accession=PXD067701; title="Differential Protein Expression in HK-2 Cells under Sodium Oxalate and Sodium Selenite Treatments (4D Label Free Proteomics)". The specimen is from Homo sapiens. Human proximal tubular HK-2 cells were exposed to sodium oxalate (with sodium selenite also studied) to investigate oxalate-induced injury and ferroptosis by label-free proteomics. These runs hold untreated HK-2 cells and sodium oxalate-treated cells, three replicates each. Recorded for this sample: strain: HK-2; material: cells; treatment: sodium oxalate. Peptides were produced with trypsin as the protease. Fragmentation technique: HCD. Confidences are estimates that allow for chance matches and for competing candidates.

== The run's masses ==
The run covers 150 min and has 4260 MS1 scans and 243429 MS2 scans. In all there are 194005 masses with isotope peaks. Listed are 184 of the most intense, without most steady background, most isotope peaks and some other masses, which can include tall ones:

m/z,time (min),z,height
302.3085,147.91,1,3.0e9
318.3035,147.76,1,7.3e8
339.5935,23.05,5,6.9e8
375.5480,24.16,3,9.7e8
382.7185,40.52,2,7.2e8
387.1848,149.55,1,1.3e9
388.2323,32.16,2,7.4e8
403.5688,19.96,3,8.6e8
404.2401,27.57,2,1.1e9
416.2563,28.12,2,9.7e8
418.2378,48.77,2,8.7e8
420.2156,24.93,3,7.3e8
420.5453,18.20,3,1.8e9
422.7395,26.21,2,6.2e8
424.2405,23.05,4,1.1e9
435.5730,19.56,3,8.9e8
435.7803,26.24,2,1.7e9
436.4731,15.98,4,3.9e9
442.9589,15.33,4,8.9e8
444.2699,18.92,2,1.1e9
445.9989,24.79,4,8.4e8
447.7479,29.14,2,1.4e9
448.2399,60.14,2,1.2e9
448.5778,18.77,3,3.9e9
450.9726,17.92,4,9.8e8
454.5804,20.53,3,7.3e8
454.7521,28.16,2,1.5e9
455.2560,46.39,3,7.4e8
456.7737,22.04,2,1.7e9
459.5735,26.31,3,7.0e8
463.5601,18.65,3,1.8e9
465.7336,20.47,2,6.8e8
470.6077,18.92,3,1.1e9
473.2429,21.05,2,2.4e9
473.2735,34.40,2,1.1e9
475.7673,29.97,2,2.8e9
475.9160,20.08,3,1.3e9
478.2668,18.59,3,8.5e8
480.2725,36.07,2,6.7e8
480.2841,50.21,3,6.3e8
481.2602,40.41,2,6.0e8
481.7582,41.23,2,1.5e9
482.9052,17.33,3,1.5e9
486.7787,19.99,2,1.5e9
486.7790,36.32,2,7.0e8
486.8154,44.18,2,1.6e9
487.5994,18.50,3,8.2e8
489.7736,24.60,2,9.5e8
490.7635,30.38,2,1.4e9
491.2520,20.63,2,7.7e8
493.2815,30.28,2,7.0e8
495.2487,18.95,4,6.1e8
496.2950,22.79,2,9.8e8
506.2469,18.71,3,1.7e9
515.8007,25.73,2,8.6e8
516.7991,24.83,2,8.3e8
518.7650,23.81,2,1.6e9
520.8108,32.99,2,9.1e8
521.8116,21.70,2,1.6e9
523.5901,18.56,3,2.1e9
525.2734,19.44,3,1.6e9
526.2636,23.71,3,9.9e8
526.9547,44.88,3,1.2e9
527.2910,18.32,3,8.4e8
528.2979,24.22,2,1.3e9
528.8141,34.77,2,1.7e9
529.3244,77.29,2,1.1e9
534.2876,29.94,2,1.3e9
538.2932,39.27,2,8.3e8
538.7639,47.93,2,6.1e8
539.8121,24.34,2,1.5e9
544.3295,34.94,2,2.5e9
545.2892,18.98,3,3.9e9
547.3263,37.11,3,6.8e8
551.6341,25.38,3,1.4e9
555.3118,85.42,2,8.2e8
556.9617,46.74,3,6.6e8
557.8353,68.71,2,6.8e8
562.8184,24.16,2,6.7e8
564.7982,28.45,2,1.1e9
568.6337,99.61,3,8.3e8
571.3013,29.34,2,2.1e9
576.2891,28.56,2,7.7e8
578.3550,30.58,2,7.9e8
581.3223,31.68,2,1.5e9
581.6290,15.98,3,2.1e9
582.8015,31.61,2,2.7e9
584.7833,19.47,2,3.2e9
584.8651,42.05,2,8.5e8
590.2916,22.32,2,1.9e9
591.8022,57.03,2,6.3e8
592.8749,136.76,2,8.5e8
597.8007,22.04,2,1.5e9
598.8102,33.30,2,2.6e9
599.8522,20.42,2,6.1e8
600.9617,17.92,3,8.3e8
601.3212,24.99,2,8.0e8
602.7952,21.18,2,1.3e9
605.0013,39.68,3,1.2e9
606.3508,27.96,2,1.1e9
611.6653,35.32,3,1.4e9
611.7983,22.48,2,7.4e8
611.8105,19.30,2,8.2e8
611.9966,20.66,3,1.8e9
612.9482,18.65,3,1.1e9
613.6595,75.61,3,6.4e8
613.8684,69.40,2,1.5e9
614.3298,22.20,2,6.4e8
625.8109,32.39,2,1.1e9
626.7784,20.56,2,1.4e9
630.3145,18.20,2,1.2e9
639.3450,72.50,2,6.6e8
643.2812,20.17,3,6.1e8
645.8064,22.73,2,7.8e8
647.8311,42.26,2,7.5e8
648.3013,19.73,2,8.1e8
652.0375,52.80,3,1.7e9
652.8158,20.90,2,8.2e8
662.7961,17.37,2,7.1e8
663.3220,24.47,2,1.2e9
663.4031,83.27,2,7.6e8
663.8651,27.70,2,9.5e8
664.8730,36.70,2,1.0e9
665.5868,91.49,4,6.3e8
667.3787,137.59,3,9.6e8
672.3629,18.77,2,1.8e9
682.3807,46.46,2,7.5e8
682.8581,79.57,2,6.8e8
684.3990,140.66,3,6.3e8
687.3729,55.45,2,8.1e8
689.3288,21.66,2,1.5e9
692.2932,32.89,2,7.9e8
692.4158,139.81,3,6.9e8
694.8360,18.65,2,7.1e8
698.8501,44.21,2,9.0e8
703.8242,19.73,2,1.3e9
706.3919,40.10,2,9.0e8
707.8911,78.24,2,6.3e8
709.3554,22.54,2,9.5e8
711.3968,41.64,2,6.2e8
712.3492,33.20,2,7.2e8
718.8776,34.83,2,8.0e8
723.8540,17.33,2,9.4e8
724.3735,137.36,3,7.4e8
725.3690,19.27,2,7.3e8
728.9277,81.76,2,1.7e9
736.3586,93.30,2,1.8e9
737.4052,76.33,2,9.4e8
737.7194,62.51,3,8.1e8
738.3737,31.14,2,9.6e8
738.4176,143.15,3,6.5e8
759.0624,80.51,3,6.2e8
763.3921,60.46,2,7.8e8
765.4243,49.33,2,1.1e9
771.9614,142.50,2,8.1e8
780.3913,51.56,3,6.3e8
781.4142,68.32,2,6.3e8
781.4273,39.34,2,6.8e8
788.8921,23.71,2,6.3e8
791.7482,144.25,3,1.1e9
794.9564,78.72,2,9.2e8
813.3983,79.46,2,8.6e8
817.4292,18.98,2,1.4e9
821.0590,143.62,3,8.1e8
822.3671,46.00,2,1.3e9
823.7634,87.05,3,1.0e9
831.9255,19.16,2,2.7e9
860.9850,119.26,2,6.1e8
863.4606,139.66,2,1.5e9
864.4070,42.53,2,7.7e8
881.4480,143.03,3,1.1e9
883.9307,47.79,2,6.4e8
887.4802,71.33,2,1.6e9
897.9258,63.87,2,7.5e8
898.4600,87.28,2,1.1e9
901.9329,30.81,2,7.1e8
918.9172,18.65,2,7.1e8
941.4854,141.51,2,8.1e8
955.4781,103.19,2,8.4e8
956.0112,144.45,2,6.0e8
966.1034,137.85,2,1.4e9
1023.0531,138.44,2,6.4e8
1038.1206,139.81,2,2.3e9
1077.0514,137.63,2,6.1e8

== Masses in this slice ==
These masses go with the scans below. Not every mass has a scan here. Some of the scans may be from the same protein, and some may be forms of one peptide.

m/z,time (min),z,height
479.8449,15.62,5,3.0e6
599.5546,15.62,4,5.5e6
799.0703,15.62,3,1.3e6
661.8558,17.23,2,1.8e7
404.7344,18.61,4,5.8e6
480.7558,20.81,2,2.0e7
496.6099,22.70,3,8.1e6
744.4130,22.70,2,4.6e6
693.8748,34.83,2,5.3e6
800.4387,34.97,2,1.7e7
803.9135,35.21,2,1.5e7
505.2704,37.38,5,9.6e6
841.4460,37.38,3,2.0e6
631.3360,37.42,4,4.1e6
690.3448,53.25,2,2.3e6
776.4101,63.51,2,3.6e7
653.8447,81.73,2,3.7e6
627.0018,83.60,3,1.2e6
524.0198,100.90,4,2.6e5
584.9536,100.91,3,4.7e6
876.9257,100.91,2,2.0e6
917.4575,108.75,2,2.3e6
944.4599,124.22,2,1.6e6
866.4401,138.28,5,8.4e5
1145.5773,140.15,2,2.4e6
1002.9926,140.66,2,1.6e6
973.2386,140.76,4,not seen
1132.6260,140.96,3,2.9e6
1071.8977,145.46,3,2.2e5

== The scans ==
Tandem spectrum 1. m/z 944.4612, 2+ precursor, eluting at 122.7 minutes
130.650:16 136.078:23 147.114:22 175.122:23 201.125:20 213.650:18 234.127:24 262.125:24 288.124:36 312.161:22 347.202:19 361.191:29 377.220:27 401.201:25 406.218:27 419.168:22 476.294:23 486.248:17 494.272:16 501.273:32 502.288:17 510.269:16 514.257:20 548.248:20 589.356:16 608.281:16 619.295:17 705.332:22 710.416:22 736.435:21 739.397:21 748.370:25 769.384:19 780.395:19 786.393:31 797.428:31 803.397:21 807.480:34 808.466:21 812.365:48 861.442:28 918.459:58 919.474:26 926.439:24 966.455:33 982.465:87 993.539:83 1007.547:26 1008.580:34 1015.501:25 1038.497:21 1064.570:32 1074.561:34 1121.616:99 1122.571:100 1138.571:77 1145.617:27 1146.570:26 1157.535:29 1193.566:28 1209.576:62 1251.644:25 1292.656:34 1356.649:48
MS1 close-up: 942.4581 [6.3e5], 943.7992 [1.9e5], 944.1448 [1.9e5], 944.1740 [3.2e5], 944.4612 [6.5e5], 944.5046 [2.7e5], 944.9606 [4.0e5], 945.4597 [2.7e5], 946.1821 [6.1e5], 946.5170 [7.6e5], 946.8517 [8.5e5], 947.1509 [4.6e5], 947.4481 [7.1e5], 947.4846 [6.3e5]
Peak identities: none made
Likeliest peptide: none found

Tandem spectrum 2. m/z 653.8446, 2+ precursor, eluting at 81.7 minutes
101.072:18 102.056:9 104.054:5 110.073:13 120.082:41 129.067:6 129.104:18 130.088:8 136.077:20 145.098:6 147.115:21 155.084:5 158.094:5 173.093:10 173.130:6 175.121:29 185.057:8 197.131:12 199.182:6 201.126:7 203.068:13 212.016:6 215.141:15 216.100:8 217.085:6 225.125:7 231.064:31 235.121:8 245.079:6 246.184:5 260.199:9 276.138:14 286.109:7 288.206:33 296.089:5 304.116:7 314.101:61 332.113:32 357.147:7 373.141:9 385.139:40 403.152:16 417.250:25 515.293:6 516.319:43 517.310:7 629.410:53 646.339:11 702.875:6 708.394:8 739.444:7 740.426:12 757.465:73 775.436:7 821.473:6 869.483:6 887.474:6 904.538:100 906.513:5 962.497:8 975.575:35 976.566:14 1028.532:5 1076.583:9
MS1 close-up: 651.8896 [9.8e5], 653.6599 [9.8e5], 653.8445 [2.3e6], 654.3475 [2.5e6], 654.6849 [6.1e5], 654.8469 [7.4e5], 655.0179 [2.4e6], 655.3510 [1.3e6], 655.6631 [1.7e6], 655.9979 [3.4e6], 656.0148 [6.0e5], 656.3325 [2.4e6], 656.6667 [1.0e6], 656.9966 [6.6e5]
Peak identities: 175.121 = y1 +R | 288.206 = y2 +L | 417.250 = y3 +E | 516.319 = y4 +V | 629.410 = y5 +I | 757.465 = y6 +Q | 904.538 = y7 +F | 975.575 = y8 +A | 231.064 = b2 +DD | 332.113 = b3 +T | 403.152 = b4 +A | 158.094 = y1-NH3 | 314.101 = b3-H2O | 385.139 = b4-H2O | 203.068 = a2 | 304.116 = a3 | 145.098 = internal-TA-CO | 155.084 = internal-TA-H2O | 173.093 = internal-TA | 217.085 = internal-DT | 276.138 = internal-FQ | 101.072 = immonium Q | 102.056 = immonium E | 120.082 = immonium F
Likeliest peptide: DDTAFQIVELR
Confidence: 99%

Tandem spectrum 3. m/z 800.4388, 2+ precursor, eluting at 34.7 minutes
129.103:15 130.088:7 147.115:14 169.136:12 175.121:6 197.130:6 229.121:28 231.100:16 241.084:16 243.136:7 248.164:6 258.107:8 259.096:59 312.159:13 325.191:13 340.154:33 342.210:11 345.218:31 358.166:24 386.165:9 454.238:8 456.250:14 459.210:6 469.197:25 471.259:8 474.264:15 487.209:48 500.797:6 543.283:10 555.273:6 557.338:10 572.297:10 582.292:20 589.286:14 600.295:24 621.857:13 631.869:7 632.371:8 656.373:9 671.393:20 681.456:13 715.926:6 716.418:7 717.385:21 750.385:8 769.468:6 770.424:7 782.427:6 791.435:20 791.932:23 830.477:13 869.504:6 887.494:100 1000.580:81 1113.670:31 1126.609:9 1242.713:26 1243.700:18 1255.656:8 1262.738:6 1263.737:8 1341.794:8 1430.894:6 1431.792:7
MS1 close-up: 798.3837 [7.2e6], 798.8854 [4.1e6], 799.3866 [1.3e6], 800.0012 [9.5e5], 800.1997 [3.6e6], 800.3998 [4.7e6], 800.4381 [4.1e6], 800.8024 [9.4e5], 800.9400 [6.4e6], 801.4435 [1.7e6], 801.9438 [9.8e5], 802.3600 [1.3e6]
Peak identities: none made
Likeliest peptide: unknown

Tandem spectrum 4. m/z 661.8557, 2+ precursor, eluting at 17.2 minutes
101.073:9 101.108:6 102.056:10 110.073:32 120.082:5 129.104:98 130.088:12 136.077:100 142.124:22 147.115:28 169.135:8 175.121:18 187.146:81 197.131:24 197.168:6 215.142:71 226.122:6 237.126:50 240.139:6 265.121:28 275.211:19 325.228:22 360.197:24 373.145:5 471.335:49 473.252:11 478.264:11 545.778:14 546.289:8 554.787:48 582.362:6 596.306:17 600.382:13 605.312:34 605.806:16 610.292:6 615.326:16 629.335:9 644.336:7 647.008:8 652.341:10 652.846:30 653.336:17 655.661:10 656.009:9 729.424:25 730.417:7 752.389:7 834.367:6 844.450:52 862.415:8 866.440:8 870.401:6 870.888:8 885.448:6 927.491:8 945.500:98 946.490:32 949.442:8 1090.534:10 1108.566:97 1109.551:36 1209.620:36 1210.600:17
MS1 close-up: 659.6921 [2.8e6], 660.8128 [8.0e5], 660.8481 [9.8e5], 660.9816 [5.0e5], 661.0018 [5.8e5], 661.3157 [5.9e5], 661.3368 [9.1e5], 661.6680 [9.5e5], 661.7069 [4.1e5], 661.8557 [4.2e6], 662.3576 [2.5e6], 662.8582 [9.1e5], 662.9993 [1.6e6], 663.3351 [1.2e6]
Peak identities: 147.115 = y1 +K | 275.211 = y2 +K | 471.335 = y4 +PV | 600.382 = y5 +E | 729.424 = y6 +E | 844.450 = y7 +D | 945.500 = y8 +T | 473.252 = y8++ | 1108.566 = y9 +Y | 554.787 = y9++ | 1209.620 = y10 +T | 605.312 = y10++ | 215.142 = b2 +IT | 129.104 = y1-H2O | 130.088 = y1-NH3 | 927.491 = y8-H2O | 545.778 = y9-H2O++ | 596.306 = y10-H2O++ | 197.131 = b2-H2O | 360.197 = b3-H2O | 834.367 = b7-H2O | 187.146 = a2 | 652.846 = parent-H2O++ | 653.336 = parent-NH3++ | 237.126 = internal-TY-CO | 265.121 = internal-TY | 325.228 = internal-PVK | 101.108 = immonium K | 102.056 = immonium E | 136.077 = immonium Y
Likeliest peptide: ITYTDEEPVKK
Confidence: 99%

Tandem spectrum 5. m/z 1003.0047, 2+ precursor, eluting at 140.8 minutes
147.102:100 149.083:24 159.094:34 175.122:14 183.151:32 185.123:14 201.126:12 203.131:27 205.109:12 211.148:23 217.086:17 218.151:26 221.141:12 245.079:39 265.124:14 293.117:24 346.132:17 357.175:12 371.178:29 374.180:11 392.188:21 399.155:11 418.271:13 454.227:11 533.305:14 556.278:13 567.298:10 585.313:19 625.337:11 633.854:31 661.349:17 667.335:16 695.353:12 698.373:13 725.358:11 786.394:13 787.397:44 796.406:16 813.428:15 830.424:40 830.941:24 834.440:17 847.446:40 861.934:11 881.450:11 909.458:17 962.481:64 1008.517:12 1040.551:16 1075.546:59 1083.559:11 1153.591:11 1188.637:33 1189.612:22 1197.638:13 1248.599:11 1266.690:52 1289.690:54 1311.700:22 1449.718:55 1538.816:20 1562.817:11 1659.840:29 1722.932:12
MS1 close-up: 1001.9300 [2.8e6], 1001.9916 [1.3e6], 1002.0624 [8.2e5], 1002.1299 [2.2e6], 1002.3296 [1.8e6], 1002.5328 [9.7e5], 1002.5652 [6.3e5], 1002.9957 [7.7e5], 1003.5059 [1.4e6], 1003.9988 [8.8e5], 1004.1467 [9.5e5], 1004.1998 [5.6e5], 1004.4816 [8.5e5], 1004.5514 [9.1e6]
Peak identities: 218.151 = y2 +AK | 418.271 = y4 +SL | 533.305 = y5 +D | 661.349 = y6 +Q | 847.446 = y7 +W | 962.481 = y8 +D | 1075.546 = y9 +L | 1188.637 = y10 +L | 1289.690 = y11 +T | 1449.718 = y12 +C[+57.0215] | 725.358 = y12++ | 1562.817 = y13 +L | 1659.840 = y14 +P | 830.424 = y14++ | 245.079 = b2 +DE | 346.132 = b3 +T | 201.126 = y2-NH3 | 217.086 = a2 | 371.178 = internal-PLC[+57.0215] | 585.313 = internal-PLC[+57.0215]TL | 159.094 = immonium W
Likeliest peptide: DETPLC[+57.0215]TLLDWQDSLAK
Confidence: 90%

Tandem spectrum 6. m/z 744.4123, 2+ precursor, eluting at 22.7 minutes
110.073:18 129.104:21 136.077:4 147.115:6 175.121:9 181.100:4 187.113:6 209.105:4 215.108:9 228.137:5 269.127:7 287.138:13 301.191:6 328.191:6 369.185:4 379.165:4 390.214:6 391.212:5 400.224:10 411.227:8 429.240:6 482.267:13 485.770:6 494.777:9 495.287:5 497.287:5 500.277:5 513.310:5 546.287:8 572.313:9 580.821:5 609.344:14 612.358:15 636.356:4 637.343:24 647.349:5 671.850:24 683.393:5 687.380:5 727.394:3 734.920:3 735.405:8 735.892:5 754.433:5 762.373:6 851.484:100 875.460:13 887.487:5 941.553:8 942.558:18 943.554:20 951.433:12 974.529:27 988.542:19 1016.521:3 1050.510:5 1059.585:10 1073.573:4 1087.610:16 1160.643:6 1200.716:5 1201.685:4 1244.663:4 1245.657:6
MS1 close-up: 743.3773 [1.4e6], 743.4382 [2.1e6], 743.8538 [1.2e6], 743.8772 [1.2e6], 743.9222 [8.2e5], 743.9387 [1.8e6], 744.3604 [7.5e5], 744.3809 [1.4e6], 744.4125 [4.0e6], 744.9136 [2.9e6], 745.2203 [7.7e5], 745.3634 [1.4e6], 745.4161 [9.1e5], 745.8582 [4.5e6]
Peak identities: 175.121 = y1 +R | 612.358 = y6 | 683.393 = y7 +A | 754.433 = y8 +A | 851.484 = y9 +P | 988.542 = y10 +H | 494.777 = y10++ | 1059.585 = y11 +A | 1160.643 = y12 +T | 580.821 = y12++ | 215.108 = b2 +DV | 328.191 = b3 +L | 429.240 = b4 +T | 500.277 = b5 +A | 637.343 = b6 +H | 497.287 = y5-H2O | 485.770 = y10-H2O++ | 572.313 = y12-NH3++ | 411.227 = b4-H2O | 482.267 = b5-H2O | 187.113 = a2 | 609.344 = a6 | 735.405 = parent-H2O++ | 735.892 = parent-NH3++ | 209.105 = internal-AH | 110.073 = immonium H
Likeliest peptide: DVLTAHPAAPGPVSR
Confidence: 99%

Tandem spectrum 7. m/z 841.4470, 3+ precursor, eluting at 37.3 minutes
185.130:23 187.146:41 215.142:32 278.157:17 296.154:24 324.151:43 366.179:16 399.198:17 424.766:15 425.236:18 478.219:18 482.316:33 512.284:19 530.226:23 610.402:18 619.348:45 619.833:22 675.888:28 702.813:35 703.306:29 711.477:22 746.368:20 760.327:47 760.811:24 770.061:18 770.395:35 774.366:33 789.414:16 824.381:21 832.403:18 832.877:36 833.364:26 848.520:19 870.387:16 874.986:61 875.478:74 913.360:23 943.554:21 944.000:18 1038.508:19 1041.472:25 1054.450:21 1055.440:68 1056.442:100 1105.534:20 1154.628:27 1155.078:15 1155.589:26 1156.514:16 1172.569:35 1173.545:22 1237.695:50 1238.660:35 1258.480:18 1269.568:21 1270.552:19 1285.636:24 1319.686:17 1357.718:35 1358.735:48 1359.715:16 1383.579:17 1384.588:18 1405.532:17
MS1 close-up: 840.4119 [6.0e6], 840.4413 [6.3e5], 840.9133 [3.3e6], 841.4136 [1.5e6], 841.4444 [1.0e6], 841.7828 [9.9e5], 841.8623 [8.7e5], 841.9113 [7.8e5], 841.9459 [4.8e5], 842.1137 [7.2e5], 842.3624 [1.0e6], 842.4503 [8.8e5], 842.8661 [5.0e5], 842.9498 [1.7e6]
Peak identities: 482.316 = y4 | 610.402 = y5 +K | 848.520 = y7 +HT | 424.766 = y7++ | 1237.695 = y10 +PYE | 619.348 = y10++ | 675.888 = y11++ +I | 874.986 = y15++ | 215.142 = b2 +TI | 774.366 = b6 | 1172.569 = b10 | 1285.636 = b11 +I | 187.146 = a2
Likeliest peptide: TIVC[+57.0215]YHPSVDIPYEHTKPIPR
Confidence: 90%

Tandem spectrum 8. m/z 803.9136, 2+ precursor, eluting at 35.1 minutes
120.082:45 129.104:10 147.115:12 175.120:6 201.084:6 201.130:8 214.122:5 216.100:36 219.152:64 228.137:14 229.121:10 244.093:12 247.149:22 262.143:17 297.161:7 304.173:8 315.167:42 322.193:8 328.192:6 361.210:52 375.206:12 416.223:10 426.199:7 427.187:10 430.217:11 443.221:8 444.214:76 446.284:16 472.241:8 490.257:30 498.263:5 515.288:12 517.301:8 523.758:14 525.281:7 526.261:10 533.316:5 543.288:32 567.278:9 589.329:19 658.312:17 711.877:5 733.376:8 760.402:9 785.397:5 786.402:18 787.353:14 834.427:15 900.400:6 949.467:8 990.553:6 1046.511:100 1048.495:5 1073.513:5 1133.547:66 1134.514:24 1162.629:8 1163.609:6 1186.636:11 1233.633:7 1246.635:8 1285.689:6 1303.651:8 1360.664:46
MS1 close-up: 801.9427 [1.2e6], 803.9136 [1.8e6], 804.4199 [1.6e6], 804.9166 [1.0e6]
Peak identities: 147.115 = y1 +K | 517.301 = y4 +EQI | 733.376 = y6 +SE | 834.427 = y7 +T | 949.467 = y8 +D | 1046.511 = y9 +P | 523.758 = y9++ | 1133.547 = y10 +S | 567.278 = y10++ | 1246.635 = y11 +L | 1303.651 = y12 +G | 1360.664 = y13 +G | 247.149 = b2 +FV | 304.173 = b3 +G | 129.104 = y1-H2O | 543.288 = b6-H2O | 219.152 = a2 | 214.122 = internal-VGG | 228.137 = internal-GGL | 315.167 = internal-GGLS | 120.082 = immonium F
Likeliest peptide: FVGGLSPDTSEEQIK
Confidence: 99%

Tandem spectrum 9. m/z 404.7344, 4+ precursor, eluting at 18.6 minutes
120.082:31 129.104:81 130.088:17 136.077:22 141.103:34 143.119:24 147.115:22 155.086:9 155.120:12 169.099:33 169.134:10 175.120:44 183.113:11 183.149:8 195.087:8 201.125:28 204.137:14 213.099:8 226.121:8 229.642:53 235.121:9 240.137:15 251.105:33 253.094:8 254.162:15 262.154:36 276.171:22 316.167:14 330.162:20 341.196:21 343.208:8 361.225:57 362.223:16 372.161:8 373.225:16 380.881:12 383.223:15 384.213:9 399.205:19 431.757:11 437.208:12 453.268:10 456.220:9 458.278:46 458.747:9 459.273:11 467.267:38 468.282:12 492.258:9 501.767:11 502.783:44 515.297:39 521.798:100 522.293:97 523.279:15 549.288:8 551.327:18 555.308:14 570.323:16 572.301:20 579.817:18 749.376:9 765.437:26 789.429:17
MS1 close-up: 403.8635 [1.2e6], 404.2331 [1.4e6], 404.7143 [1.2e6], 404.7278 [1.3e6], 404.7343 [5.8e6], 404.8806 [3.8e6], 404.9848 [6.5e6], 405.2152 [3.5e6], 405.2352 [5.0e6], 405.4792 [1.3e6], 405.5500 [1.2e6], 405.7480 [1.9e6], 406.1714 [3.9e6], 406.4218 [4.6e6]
Peak identities: 175.120 = y1 +R | 262.154 = y2 +S | 361.225 = y3 +V | 458.278 = y4 +P | 229.642 = y4++ | 515.297 = y5 +G | 765.437 = b7 | 383.223 = b7++ | 467.267 = b9++ +PA | 502.783 = b10++ +A | 579.817 = b12++ +PG | 343.208 = y3-H2O | 572.301 = y12-NH3++ | 226.121 = b2-H2O | 458.747 = b9-NH3++ | 240.137 = internal-PAA
Likeliest peptide: KDVLTAHPAAPGPVSR
Confidence: 99%

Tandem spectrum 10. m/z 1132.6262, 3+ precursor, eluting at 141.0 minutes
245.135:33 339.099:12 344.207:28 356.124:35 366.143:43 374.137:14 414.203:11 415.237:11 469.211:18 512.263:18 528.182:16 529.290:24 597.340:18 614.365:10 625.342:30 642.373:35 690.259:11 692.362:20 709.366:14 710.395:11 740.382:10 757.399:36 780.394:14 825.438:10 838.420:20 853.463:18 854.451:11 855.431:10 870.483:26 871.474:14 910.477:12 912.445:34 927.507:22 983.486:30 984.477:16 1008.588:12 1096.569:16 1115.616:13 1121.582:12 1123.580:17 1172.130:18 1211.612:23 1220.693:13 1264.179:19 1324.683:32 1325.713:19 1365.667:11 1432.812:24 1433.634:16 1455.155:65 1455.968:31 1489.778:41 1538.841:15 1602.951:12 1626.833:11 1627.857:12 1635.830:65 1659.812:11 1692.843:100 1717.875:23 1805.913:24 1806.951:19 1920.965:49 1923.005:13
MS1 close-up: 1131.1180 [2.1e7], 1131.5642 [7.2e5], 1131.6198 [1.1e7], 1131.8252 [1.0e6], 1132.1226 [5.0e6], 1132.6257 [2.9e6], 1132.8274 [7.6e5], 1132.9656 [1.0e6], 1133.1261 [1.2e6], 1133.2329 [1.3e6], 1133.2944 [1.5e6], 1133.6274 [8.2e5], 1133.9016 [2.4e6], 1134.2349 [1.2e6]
Peak identities: none made
Likeliest peptide: no peptide assigned

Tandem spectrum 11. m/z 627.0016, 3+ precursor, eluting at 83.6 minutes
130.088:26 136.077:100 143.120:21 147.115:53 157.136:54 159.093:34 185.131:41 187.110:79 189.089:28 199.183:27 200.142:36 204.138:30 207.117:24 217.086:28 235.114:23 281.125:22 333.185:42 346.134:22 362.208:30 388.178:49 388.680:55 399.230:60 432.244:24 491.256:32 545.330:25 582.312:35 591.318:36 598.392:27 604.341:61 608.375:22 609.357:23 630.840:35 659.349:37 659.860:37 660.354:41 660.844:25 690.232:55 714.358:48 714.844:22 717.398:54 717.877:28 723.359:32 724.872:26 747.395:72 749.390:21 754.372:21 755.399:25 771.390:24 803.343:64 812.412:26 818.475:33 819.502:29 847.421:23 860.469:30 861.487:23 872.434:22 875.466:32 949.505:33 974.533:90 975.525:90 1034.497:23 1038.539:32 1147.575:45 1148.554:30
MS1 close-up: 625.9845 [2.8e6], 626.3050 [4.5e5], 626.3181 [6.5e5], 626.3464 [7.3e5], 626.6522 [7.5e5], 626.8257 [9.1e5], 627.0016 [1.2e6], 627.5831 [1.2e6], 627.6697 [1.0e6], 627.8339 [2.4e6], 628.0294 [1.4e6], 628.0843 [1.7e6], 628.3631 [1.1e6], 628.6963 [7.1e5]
Peak identities: 147.115 = y1 +K | 872.434 = y8 | 660.844 = y12++ | 860.469 = b9 | 130.088 = y1-NH3
Likeliest peptide: SSTGILSLTFHTDMAVAK
Confidence: 60%

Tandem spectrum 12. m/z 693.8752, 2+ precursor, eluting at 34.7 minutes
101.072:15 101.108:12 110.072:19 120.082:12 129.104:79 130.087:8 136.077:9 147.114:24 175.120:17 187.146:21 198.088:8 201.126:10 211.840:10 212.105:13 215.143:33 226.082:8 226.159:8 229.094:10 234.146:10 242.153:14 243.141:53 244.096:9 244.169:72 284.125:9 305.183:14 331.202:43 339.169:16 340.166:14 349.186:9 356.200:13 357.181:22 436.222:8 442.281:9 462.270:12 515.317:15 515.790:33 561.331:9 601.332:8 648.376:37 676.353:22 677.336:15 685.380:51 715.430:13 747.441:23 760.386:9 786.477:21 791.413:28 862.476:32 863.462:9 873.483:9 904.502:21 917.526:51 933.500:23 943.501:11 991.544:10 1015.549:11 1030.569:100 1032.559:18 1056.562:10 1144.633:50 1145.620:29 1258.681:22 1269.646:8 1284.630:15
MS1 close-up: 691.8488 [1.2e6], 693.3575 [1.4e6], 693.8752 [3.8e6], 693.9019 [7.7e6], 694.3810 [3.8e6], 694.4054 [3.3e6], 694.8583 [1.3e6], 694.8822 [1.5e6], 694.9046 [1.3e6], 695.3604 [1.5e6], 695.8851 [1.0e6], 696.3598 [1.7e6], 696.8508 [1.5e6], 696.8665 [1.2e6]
Peak identities: 175.120 = y1 +R | 349.186 = y3 +SS | 462.270 = y4 +I | 561.331 = y5 +V | 648.376 = y6 +S | 747.441 = y7 +V | 862.476 = y8 +D | 933.500 = y9 +A | 1030.569 = y10 +P | 515.790 = y10++ | 357.181 = b3 +IEN | 339.169 = b3-H2O | 436.222 = b4-H2O | 215.143 = a2 | 284.125 = internal-PAD
Likeliest peptide: IENPADVSVISSR
Confidence: 99%

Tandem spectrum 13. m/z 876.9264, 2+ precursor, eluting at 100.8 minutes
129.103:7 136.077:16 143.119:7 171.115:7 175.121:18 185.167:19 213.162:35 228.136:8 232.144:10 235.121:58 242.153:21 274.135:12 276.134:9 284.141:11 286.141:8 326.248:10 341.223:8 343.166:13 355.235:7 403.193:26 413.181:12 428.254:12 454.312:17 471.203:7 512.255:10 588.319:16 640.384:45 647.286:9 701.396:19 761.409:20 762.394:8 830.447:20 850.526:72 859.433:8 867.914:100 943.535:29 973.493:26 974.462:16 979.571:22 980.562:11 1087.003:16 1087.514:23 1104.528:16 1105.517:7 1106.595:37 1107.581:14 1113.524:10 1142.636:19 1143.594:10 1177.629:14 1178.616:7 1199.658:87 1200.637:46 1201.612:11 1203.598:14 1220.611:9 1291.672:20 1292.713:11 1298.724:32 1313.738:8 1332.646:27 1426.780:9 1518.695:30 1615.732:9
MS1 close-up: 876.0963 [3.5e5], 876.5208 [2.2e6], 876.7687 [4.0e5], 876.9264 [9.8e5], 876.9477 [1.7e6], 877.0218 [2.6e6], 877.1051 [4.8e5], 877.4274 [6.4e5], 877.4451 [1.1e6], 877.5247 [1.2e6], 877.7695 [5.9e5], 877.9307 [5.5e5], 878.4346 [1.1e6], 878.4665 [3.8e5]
Peak identities: 175.121 = y1 +R | 761.409 = y5 | 973.493 = y7 +PD | 1104.528 = y8 +M | 1203.598 = y9 +V | 1332.646 = y10 +E | 1518.695 = y11 +W | 235.121 = b2 +HP | 1105.517 = b9 | 403.193 = b3-H2O | 1087.514 = b9-H2O | 867.914 = parent-H2O++ | 512.255 = internal-PWEV | 136.077 = immonium Y
Likeliest peptide: HPWEVMPDLYFYR
Confidence: 99%

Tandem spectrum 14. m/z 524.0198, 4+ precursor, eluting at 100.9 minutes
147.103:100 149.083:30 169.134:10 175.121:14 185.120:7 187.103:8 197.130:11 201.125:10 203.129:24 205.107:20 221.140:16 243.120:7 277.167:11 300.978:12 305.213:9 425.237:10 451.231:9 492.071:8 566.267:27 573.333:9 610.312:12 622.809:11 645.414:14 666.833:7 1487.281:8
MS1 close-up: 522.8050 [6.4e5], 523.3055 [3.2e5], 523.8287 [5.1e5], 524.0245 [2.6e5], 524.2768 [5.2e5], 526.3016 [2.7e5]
Peak identities: none made
Likeliest peptide: no peptide assigned

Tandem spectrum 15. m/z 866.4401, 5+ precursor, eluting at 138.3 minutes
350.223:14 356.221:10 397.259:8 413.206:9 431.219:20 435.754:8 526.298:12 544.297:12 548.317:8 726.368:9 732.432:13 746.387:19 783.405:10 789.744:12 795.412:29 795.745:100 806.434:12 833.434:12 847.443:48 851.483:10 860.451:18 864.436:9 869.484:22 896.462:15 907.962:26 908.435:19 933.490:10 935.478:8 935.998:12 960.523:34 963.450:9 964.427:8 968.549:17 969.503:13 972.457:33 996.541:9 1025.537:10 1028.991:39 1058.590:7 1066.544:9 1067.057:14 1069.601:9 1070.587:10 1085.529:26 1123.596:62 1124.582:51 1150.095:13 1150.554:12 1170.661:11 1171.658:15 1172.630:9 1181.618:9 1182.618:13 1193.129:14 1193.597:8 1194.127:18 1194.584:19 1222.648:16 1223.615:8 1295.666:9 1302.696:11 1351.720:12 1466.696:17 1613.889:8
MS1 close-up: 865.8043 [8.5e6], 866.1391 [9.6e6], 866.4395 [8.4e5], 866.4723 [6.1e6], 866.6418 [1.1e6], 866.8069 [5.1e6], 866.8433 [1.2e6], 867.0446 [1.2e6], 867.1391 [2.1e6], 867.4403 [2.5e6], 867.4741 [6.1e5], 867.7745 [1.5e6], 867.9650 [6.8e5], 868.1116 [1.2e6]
Peak identities: 864.436 = b7 | 935.478 = b8 +A | 972.457 = b17++ | 1028.991 = b18++ +L | 795.745 = b21+++ +TNI | 963.450 = b17-H2O++
Likeliest peptide: WQHLADLADFALAM[+15.9949]KDTLTNINNQSFNNFM[+15.9949]LRIGMNK
Confidence: 40%
Alternatives: WQHLADLADFALAM[+15.9949]KDTLTNINNQSFNNFMLRIGM[+15.9949]NK (confidence 15%)
Likely interfering peptide: VIHDNFGIVEGLMTTVHAITATQK (3+), giving 869.484 = y8 | 896.462 = b8 | 968.549 = y9 | 1069.601 = y10

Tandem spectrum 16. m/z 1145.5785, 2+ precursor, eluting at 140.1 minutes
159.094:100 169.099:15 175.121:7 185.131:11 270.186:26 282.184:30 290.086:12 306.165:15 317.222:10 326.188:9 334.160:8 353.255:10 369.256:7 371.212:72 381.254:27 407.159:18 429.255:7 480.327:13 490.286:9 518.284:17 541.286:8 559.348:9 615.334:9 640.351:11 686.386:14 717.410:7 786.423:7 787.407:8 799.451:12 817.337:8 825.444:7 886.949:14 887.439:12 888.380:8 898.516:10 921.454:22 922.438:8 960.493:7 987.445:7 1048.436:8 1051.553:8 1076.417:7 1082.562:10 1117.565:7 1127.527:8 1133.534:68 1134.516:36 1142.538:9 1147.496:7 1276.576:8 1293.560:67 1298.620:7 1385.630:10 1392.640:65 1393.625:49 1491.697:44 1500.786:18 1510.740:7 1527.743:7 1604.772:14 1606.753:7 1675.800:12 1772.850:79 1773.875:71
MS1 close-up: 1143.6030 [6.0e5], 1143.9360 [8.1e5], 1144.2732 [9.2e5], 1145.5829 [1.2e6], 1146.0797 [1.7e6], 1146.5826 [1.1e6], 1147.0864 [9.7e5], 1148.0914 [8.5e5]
Peak identities: 317.222 = y3 +AVK | 559.348 = y5 +EI | 921.454 = y8 +C[+57.0215]SD | 1133.534 = y10 +PD | 1293.560 = y11 +C[+57.0215] | 1392.640 = y12 +V | 1491.697 = y13 +V | 1604.772 = y14 +L | 1675.800 = y15 +A | 1772.850 = y16 +P | 886.949 = y16++ | 960.493 = y17++ +F | 185.131 = b2 +AL | 371.212 = b3 +W | 518.284 = b4 +F | 615.334 = b5 +P | 686.386 = b6 +A | 799.451 = b7 +L | 898.516 = b8 +V | 490.286 = a4 | 169.099 = internal-PA | 282.184 = internal-PAL | 306.165 = internal-WF-CO | 334.160 = internal-WF | 381.254 = internal-PALV | 429.255 = internal-FPAL | 480.327 = internal-PALVV | 640.351 = internal-PALVVC[+57.0215] | 159.094 = immonium W
Likeliest peptide: ALWFPALVVC[+57.0215]PDC[+57.0215]SDEIAVK
Confidence: 99%

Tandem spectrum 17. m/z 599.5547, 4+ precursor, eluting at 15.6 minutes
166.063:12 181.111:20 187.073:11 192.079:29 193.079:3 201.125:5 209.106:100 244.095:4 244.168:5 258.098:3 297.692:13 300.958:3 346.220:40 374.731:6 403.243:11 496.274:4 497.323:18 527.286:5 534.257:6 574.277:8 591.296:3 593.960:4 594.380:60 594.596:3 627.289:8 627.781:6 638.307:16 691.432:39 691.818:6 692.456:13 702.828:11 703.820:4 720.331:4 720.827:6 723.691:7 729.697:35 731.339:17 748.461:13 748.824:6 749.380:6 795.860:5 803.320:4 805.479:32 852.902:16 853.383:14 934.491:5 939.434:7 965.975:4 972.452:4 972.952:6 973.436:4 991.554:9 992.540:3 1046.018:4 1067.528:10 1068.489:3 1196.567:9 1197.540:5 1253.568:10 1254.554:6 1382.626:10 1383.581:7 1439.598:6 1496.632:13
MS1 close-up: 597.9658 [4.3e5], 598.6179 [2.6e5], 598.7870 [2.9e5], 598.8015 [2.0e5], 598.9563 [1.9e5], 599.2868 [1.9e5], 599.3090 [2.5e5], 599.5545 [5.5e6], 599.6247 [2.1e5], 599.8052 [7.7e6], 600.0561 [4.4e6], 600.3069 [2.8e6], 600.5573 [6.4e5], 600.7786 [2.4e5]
Peak identities: 244.168 = y2 +PK | 497.323 = y4 +PR | 594.380 = y5 +P | 297.692 = y5++ | 691.432 = y6 +P | 346.220 = y6++ | 748.461 = y7 +G | 374.731 = y7++ | 805.479 = y8 +G | 403.243 = y8++ | 496.274 = y10++ +GE | 729.697 = y20+++ | 209.106 = b2 +AH | 574.277 = b10++ | 638.307 = b11++ +Q | 702.828 = b12++ +E | 731.339 = b13++ +G | 795.860 = b14++ +E | 181.111 = a2 | 187.073 = internal-EG | 244.095 = internal-GEG | 527.286 = internal-PC[+57.0215]LR
Likeliest peptide: AHPC[+57.0215]LRPEGEQEGEGGPPPRPK
Confidence: 99%

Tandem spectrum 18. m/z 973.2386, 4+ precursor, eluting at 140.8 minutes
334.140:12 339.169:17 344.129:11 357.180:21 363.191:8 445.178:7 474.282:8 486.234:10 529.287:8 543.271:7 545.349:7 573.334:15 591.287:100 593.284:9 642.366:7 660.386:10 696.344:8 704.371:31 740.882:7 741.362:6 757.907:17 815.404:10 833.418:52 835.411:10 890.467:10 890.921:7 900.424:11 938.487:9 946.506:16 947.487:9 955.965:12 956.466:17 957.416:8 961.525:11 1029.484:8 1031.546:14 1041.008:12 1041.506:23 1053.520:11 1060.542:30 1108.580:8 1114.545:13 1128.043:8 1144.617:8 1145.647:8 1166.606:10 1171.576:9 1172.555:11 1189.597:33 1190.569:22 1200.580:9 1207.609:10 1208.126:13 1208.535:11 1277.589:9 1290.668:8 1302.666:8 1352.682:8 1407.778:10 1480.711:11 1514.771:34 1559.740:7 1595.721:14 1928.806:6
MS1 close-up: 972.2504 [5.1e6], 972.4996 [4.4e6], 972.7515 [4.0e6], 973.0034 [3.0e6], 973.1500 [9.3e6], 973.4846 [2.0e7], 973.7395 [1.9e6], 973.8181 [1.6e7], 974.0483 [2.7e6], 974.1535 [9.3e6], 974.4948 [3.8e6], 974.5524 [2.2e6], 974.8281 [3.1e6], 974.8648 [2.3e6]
Peak identities: 363.191 = y3 +DTK | 591.287 = y5 +PM | 704.371 = y6 +L | 833.418 = y7 +E | 946.506 = y8 +I | 1302.666 = y11 +IEN | 955.965 = y17++ | 815.404 = y21+++ | 573.334 = b6 | 660.386 = b7 +S | 1060.542 = b11 | 1189.597 = b12 +E | 1559.740 = b15 +EQI | 1128.043 = b21++ | 1172.555 = y10-NH3 | 642.366 = b7-H2O | 1171.576 = b12-H2O | 835.411 = b16-H2O++ | 900.424 = b17-NH3++ | 545.349 = a6 | 334.140 = internal-FGE | 339.169 = internal-IEN-H2O | 344.129 = internal-PMD | 357.180 = internal-IEN | 445.178 = internal-PMDT | 956.466 = y17++ 13C
Likeliest peptide: VFVGGLSPDTSEEQIKEYFGAFGEIENIELPMDTK
Confidence: 90%

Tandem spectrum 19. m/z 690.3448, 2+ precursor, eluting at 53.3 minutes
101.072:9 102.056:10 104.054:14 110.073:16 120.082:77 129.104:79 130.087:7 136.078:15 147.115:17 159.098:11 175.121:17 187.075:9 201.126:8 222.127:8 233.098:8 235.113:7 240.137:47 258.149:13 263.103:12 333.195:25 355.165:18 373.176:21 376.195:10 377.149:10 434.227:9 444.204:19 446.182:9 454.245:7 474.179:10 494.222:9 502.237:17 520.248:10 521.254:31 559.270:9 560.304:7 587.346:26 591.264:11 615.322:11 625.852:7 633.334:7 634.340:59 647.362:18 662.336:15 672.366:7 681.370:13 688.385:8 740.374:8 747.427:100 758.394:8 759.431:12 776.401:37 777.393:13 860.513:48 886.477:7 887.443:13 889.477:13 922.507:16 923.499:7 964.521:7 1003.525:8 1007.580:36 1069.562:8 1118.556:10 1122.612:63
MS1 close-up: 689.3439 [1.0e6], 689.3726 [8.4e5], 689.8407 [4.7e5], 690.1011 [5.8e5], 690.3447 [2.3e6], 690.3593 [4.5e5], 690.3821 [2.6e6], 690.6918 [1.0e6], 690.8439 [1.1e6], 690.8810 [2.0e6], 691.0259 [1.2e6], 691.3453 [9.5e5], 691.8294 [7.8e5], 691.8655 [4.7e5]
Peak identities: 147.115 = y1 +K | 333.195 = y2 +W | 647.362 = y6 | 776.401 = y7 +E | 889.477 = y8 +I | 1003.525 = y9 +N | 1118.556 = y10 +D | 377.149 = b4 | 129.104 = y1-H2O | 130.087 = y1-NH3 | 758.394 = y7-H2O | 102.056 = immonium E | 120.082 = immonium F
Likeliest peptide: GGFDNIESGAVWK
Confidence: 99%

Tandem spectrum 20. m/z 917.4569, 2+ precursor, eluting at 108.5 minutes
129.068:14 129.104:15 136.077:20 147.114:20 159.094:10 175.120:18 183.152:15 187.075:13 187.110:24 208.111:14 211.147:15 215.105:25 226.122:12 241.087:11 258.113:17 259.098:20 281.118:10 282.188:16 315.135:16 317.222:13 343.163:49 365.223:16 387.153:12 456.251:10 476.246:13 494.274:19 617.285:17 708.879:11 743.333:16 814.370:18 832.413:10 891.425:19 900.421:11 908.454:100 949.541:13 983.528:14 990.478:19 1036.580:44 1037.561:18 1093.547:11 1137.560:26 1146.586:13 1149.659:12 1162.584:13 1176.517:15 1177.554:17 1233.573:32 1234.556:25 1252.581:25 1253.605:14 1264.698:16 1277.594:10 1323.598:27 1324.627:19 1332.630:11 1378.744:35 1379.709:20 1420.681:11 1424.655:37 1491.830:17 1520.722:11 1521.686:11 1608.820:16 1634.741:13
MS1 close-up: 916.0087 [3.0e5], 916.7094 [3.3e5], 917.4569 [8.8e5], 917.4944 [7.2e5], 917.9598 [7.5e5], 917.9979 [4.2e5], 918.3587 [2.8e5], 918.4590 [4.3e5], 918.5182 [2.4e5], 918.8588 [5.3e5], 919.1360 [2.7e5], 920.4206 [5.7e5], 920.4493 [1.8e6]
Peak identities: 175.120 = y1 +R | 891.425 = y6 | 990.478 = y7 +V | 1137.560 = y8 +F | 1252.581 = y9 +D | 1323.598 = y10 +A | 1424.655 = y11 +T | 226.122 = b2 +QP | 1234.556 = y9-H2O | 1520.722 = y12-NH3 | 208.111 = b2-H2O | 494.274 = b5-NH3 | 908.454 = parent-H2O++ | 136.077 = immonium Y
Likeliest peptide: QPALTADFVNYYFER
Confidence: 90%

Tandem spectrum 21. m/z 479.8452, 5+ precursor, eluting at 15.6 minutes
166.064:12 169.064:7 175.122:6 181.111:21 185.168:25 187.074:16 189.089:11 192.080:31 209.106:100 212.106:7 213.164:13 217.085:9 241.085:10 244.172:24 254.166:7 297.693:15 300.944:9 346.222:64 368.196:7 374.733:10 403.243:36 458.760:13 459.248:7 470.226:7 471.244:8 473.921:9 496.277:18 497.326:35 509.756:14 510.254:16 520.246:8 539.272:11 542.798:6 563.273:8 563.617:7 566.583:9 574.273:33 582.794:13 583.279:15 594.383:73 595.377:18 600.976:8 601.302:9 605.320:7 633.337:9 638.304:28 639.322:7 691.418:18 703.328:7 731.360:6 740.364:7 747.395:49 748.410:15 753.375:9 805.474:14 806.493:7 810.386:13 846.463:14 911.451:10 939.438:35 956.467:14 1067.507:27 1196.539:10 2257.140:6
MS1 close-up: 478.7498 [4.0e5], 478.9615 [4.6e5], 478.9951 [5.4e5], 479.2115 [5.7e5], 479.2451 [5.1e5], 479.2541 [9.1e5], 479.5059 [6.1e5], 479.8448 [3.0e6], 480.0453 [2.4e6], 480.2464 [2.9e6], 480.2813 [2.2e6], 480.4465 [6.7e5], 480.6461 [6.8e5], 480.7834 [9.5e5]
The same neutral mass as scan 17, in a different charge state and at about the same time. The peaks in common include scan 17's y5, y5++, y6, y6++, y7++, y8, y8++ and y10++.
Peak identities: 244.172 = y2 +PK | 497.326 = y4 +PR | 594.383 = y5 +P | 297.693 = y5++ | 691.418 = y6 +P | 346.222 = y6++ | 374.733 = y7++ +G | 805.474 = y8 +G | 403.243 = y8++ | 496.277 = y10++ +GE | 209.106 = b2 +AH | 368.196 = b6++ | 509.756 = b9++ +PEG | 574.273 = b10++ +E | 638.304 = b11++ +Q | 458.760 = y9-H2O++ | 459.248 = y9-NH3++ | 1067.507 = b20-H2O++ | 181.111 = a2 | 169.064 = internal-EG-H2O | 187.074 = internal-EG | 212.106 = internal-GGP | 254.166 = internal-RP | 510.254 = b9++ 13C
Likeliest peptide: AHPC[+57.0215]LRPEGEQEGEGGPPPRPK
Confidence: 99%

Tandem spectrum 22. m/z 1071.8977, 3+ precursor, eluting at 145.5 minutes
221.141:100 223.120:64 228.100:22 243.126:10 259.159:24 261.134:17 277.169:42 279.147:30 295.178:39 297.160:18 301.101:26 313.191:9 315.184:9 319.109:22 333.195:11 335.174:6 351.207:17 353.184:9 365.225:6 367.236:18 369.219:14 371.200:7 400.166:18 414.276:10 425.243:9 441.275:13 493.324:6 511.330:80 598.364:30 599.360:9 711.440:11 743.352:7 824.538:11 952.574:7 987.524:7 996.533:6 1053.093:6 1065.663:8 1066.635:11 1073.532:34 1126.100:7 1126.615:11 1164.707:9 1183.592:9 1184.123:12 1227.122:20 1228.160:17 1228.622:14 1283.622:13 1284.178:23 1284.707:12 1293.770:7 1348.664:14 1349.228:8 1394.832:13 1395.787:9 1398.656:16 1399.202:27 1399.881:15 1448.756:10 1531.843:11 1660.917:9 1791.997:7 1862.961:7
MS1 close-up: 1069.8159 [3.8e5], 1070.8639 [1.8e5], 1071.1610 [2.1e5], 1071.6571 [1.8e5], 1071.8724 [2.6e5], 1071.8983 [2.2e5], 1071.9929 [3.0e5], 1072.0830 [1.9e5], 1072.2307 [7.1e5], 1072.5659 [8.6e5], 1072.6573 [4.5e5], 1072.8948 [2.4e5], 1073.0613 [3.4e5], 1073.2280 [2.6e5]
Peak identities: 414.276 = y4 | 511.330 = y5 +P | 598.364 = y6 +S | 711.440 = y7 +L | 824.538 = y8 +L | 952.574 = y9 +Q | 1065.663 = y10 +L | 1293.770 = y12 +EV | 1394.832 = y13 +T | 1660.917 = y15 +EH | 1791.997 = y16 +M | 1126.100 = y20++ | 1227.122 = y22++ +SD | 319.109 = b3 +GC[+57.0215]T | 987.524 = y18-NH3++ | 301.101 = b3-H2O | 400.166 = b4-H2O | 743.352 = b7-H2O
Likeliest peptide: GC[+57.0215]TVTELSDFLQAMEHTEVLQLLSPPGIK
Confidence: 99%

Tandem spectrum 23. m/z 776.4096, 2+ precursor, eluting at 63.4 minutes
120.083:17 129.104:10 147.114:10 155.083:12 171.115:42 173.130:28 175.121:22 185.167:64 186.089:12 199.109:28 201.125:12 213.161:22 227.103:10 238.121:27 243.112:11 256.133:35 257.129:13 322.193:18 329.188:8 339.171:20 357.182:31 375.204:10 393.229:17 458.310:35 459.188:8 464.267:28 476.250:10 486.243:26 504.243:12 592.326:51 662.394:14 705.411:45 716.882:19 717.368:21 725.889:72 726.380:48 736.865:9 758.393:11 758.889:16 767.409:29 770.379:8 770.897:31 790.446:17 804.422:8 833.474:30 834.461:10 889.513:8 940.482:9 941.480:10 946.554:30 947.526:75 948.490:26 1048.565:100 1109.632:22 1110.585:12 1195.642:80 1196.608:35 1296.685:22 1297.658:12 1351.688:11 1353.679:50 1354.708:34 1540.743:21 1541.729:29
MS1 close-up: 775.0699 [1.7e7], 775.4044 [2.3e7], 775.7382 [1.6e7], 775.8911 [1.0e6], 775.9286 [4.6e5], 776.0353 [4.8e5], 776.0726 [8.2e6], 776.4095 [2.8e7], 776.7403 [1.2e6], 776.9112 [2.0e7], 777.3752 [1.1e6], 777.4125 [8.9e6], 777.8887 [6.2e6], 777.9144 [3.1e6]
Peak identities: 175.121 = y1 +R | 322.193 = y2 +F | 393.229 = y3 +A | 464.267 = y4 +A | 592.326 = y5 +Q | 705.411 = y6 +I | 833.474 = y7 +Q | 947.526 = y8 +N | 1048.565 = y9 +T | 1195.642 = y10 +F | 1296.685 = y11 +T | 725.889 = y13++ +PG | 199.109 = b2 +TP | 256.133 = b3 +G | 357.182 = b4 +T | 504.243 = b5 +F | 716.882 = y13-H2O++ | 717.368 = y13-NH3++ | 238.121 = b3-H2O | 339.171 = b4-H2O | 486.243 = b5-H2O | 171.115 = a2 | 329.188 = a4 | 767.409 = parent-H2O++ | 155.083 = internal-PG | 243.112 = internal-NQ | 120.083 = immonium F
Likeliest peptide: TPGTFTNQIQAAFR
Confidence: 99%

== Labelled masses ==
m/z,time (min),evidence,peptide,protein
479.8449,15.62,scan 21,AHPC[+57.0215]LRPEGEQEGEGGPPPRPK,ZNF579
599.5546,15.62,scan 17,AHPC[+57.0215]LRPEGEQEGEGGPPPRPK,ZNF579
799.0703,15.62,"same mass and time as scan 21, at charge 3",AHPC[+57.0215]LRPEGEQEGEGGPPPRPK,ZNF579
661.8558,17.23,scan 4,ITYTDEEPVKK,HNRNPDL
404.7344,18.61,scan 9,KDVLTAHPAAPGPVSR,SUN1
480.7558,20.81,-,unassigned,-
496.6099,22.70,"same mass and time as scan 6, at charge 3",DVLTAHPAAPGPVSR,SUN1
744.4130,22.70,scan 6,DVLTAHPAAPGPVSR,SUN1
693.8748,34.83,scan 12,IENPADVSVISSR,RPSA (or a close relative)
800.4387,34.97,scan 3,unassigned,-
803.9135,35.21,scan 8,FVGGLSPDTSEEQIK,HNRNPDL
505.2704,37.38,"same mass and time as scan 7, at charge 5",TIVC[+57.0215]YHPSVDIPYEHTKPIPR,MRPL42
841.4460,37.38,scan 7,TIVC[+57.0215]YHPSVDIPYEHTKPIPR,MRPL42
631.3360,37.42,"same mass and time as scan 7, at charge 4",TIVC[+57.0215]YHPSVDIPYEHTKPIPR,MRPL42
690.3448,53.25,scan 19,GGFDNIESGAVWK,ARID4B
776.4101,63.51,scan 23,TPGTFTNQIQAAFR,RPSA
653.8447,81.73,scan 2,DDTAFQIVELR,SUN1
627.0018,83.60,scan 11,SSTGILSLTFHTDMAVAK (uncertain),"NRP2, if the peptide is right"
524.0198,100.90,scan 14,unassigned,-
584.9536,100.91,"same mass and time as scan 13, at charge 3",HPWEVMPDLYFYR,RPSA (or a close relative)
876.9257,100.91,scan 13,HPWEVMPDLYFYR,RPSA (or a close relative)
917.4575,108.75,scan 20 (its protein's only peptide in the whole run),QPALTADFVNYYFER,PHF14 (rests on one peptide)
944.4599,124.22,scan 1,unassigned,-
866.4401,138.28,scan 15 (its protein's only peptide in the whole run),WQHLADLADFALAM[+15.9949]KDTLTNINNQSFNNFM[+15.9949]LRIGMNK (only a guess),"ADCY3, if the peptide is right (rests on one peptide)"
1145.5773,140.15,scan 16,ALWFPALVVC[+57.0215]PDC[+57.0215]SDEIAVK,ARID4B
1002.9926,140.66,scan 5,DETPLC[+57.0215]TLLDWQDSLAK,ARID1A
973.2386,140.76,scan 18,VFVGGLSPDTSEEQIKEYFGAFGEIENIELPMDTK,HNRNPDL
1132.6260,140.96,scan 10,unassigned,-
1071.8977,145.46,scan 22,GC[+57.0215]TVTELSDFLQAMEHTEVLQLLSPPGIK,MALT1

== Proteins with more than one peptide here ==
- Scans 2, 6 and 9: 3 peptides of SUN domain-containing protein 1 (SUN1, O94901). These scans cover residues 195-210 and 751-761 of its 785 residues.
- Scans 4, 8 and 18: 3 peptides of Heterogeneous nuclear ribonucleoprotein D-like (HNRNPDL, O14979). These scans cover residues 235-269 and 279-289 of its 420 residues.
- Scans 12, 13 and 23: 3 peptides of Small ribosomal subunit protein uS2 (RPSA, P08865). These scans cover residues 68-80, 104-117 and 193-205 of its 295 residues. 2 of the peptides could also come from a close relative.
- Scans 16 and 19: 2 peptides of AT-rich interactive domain-containing protein 4B (ARID4B, Q4LE39). These scans cover residues 189-208 and 351-363 of its 1312 residues.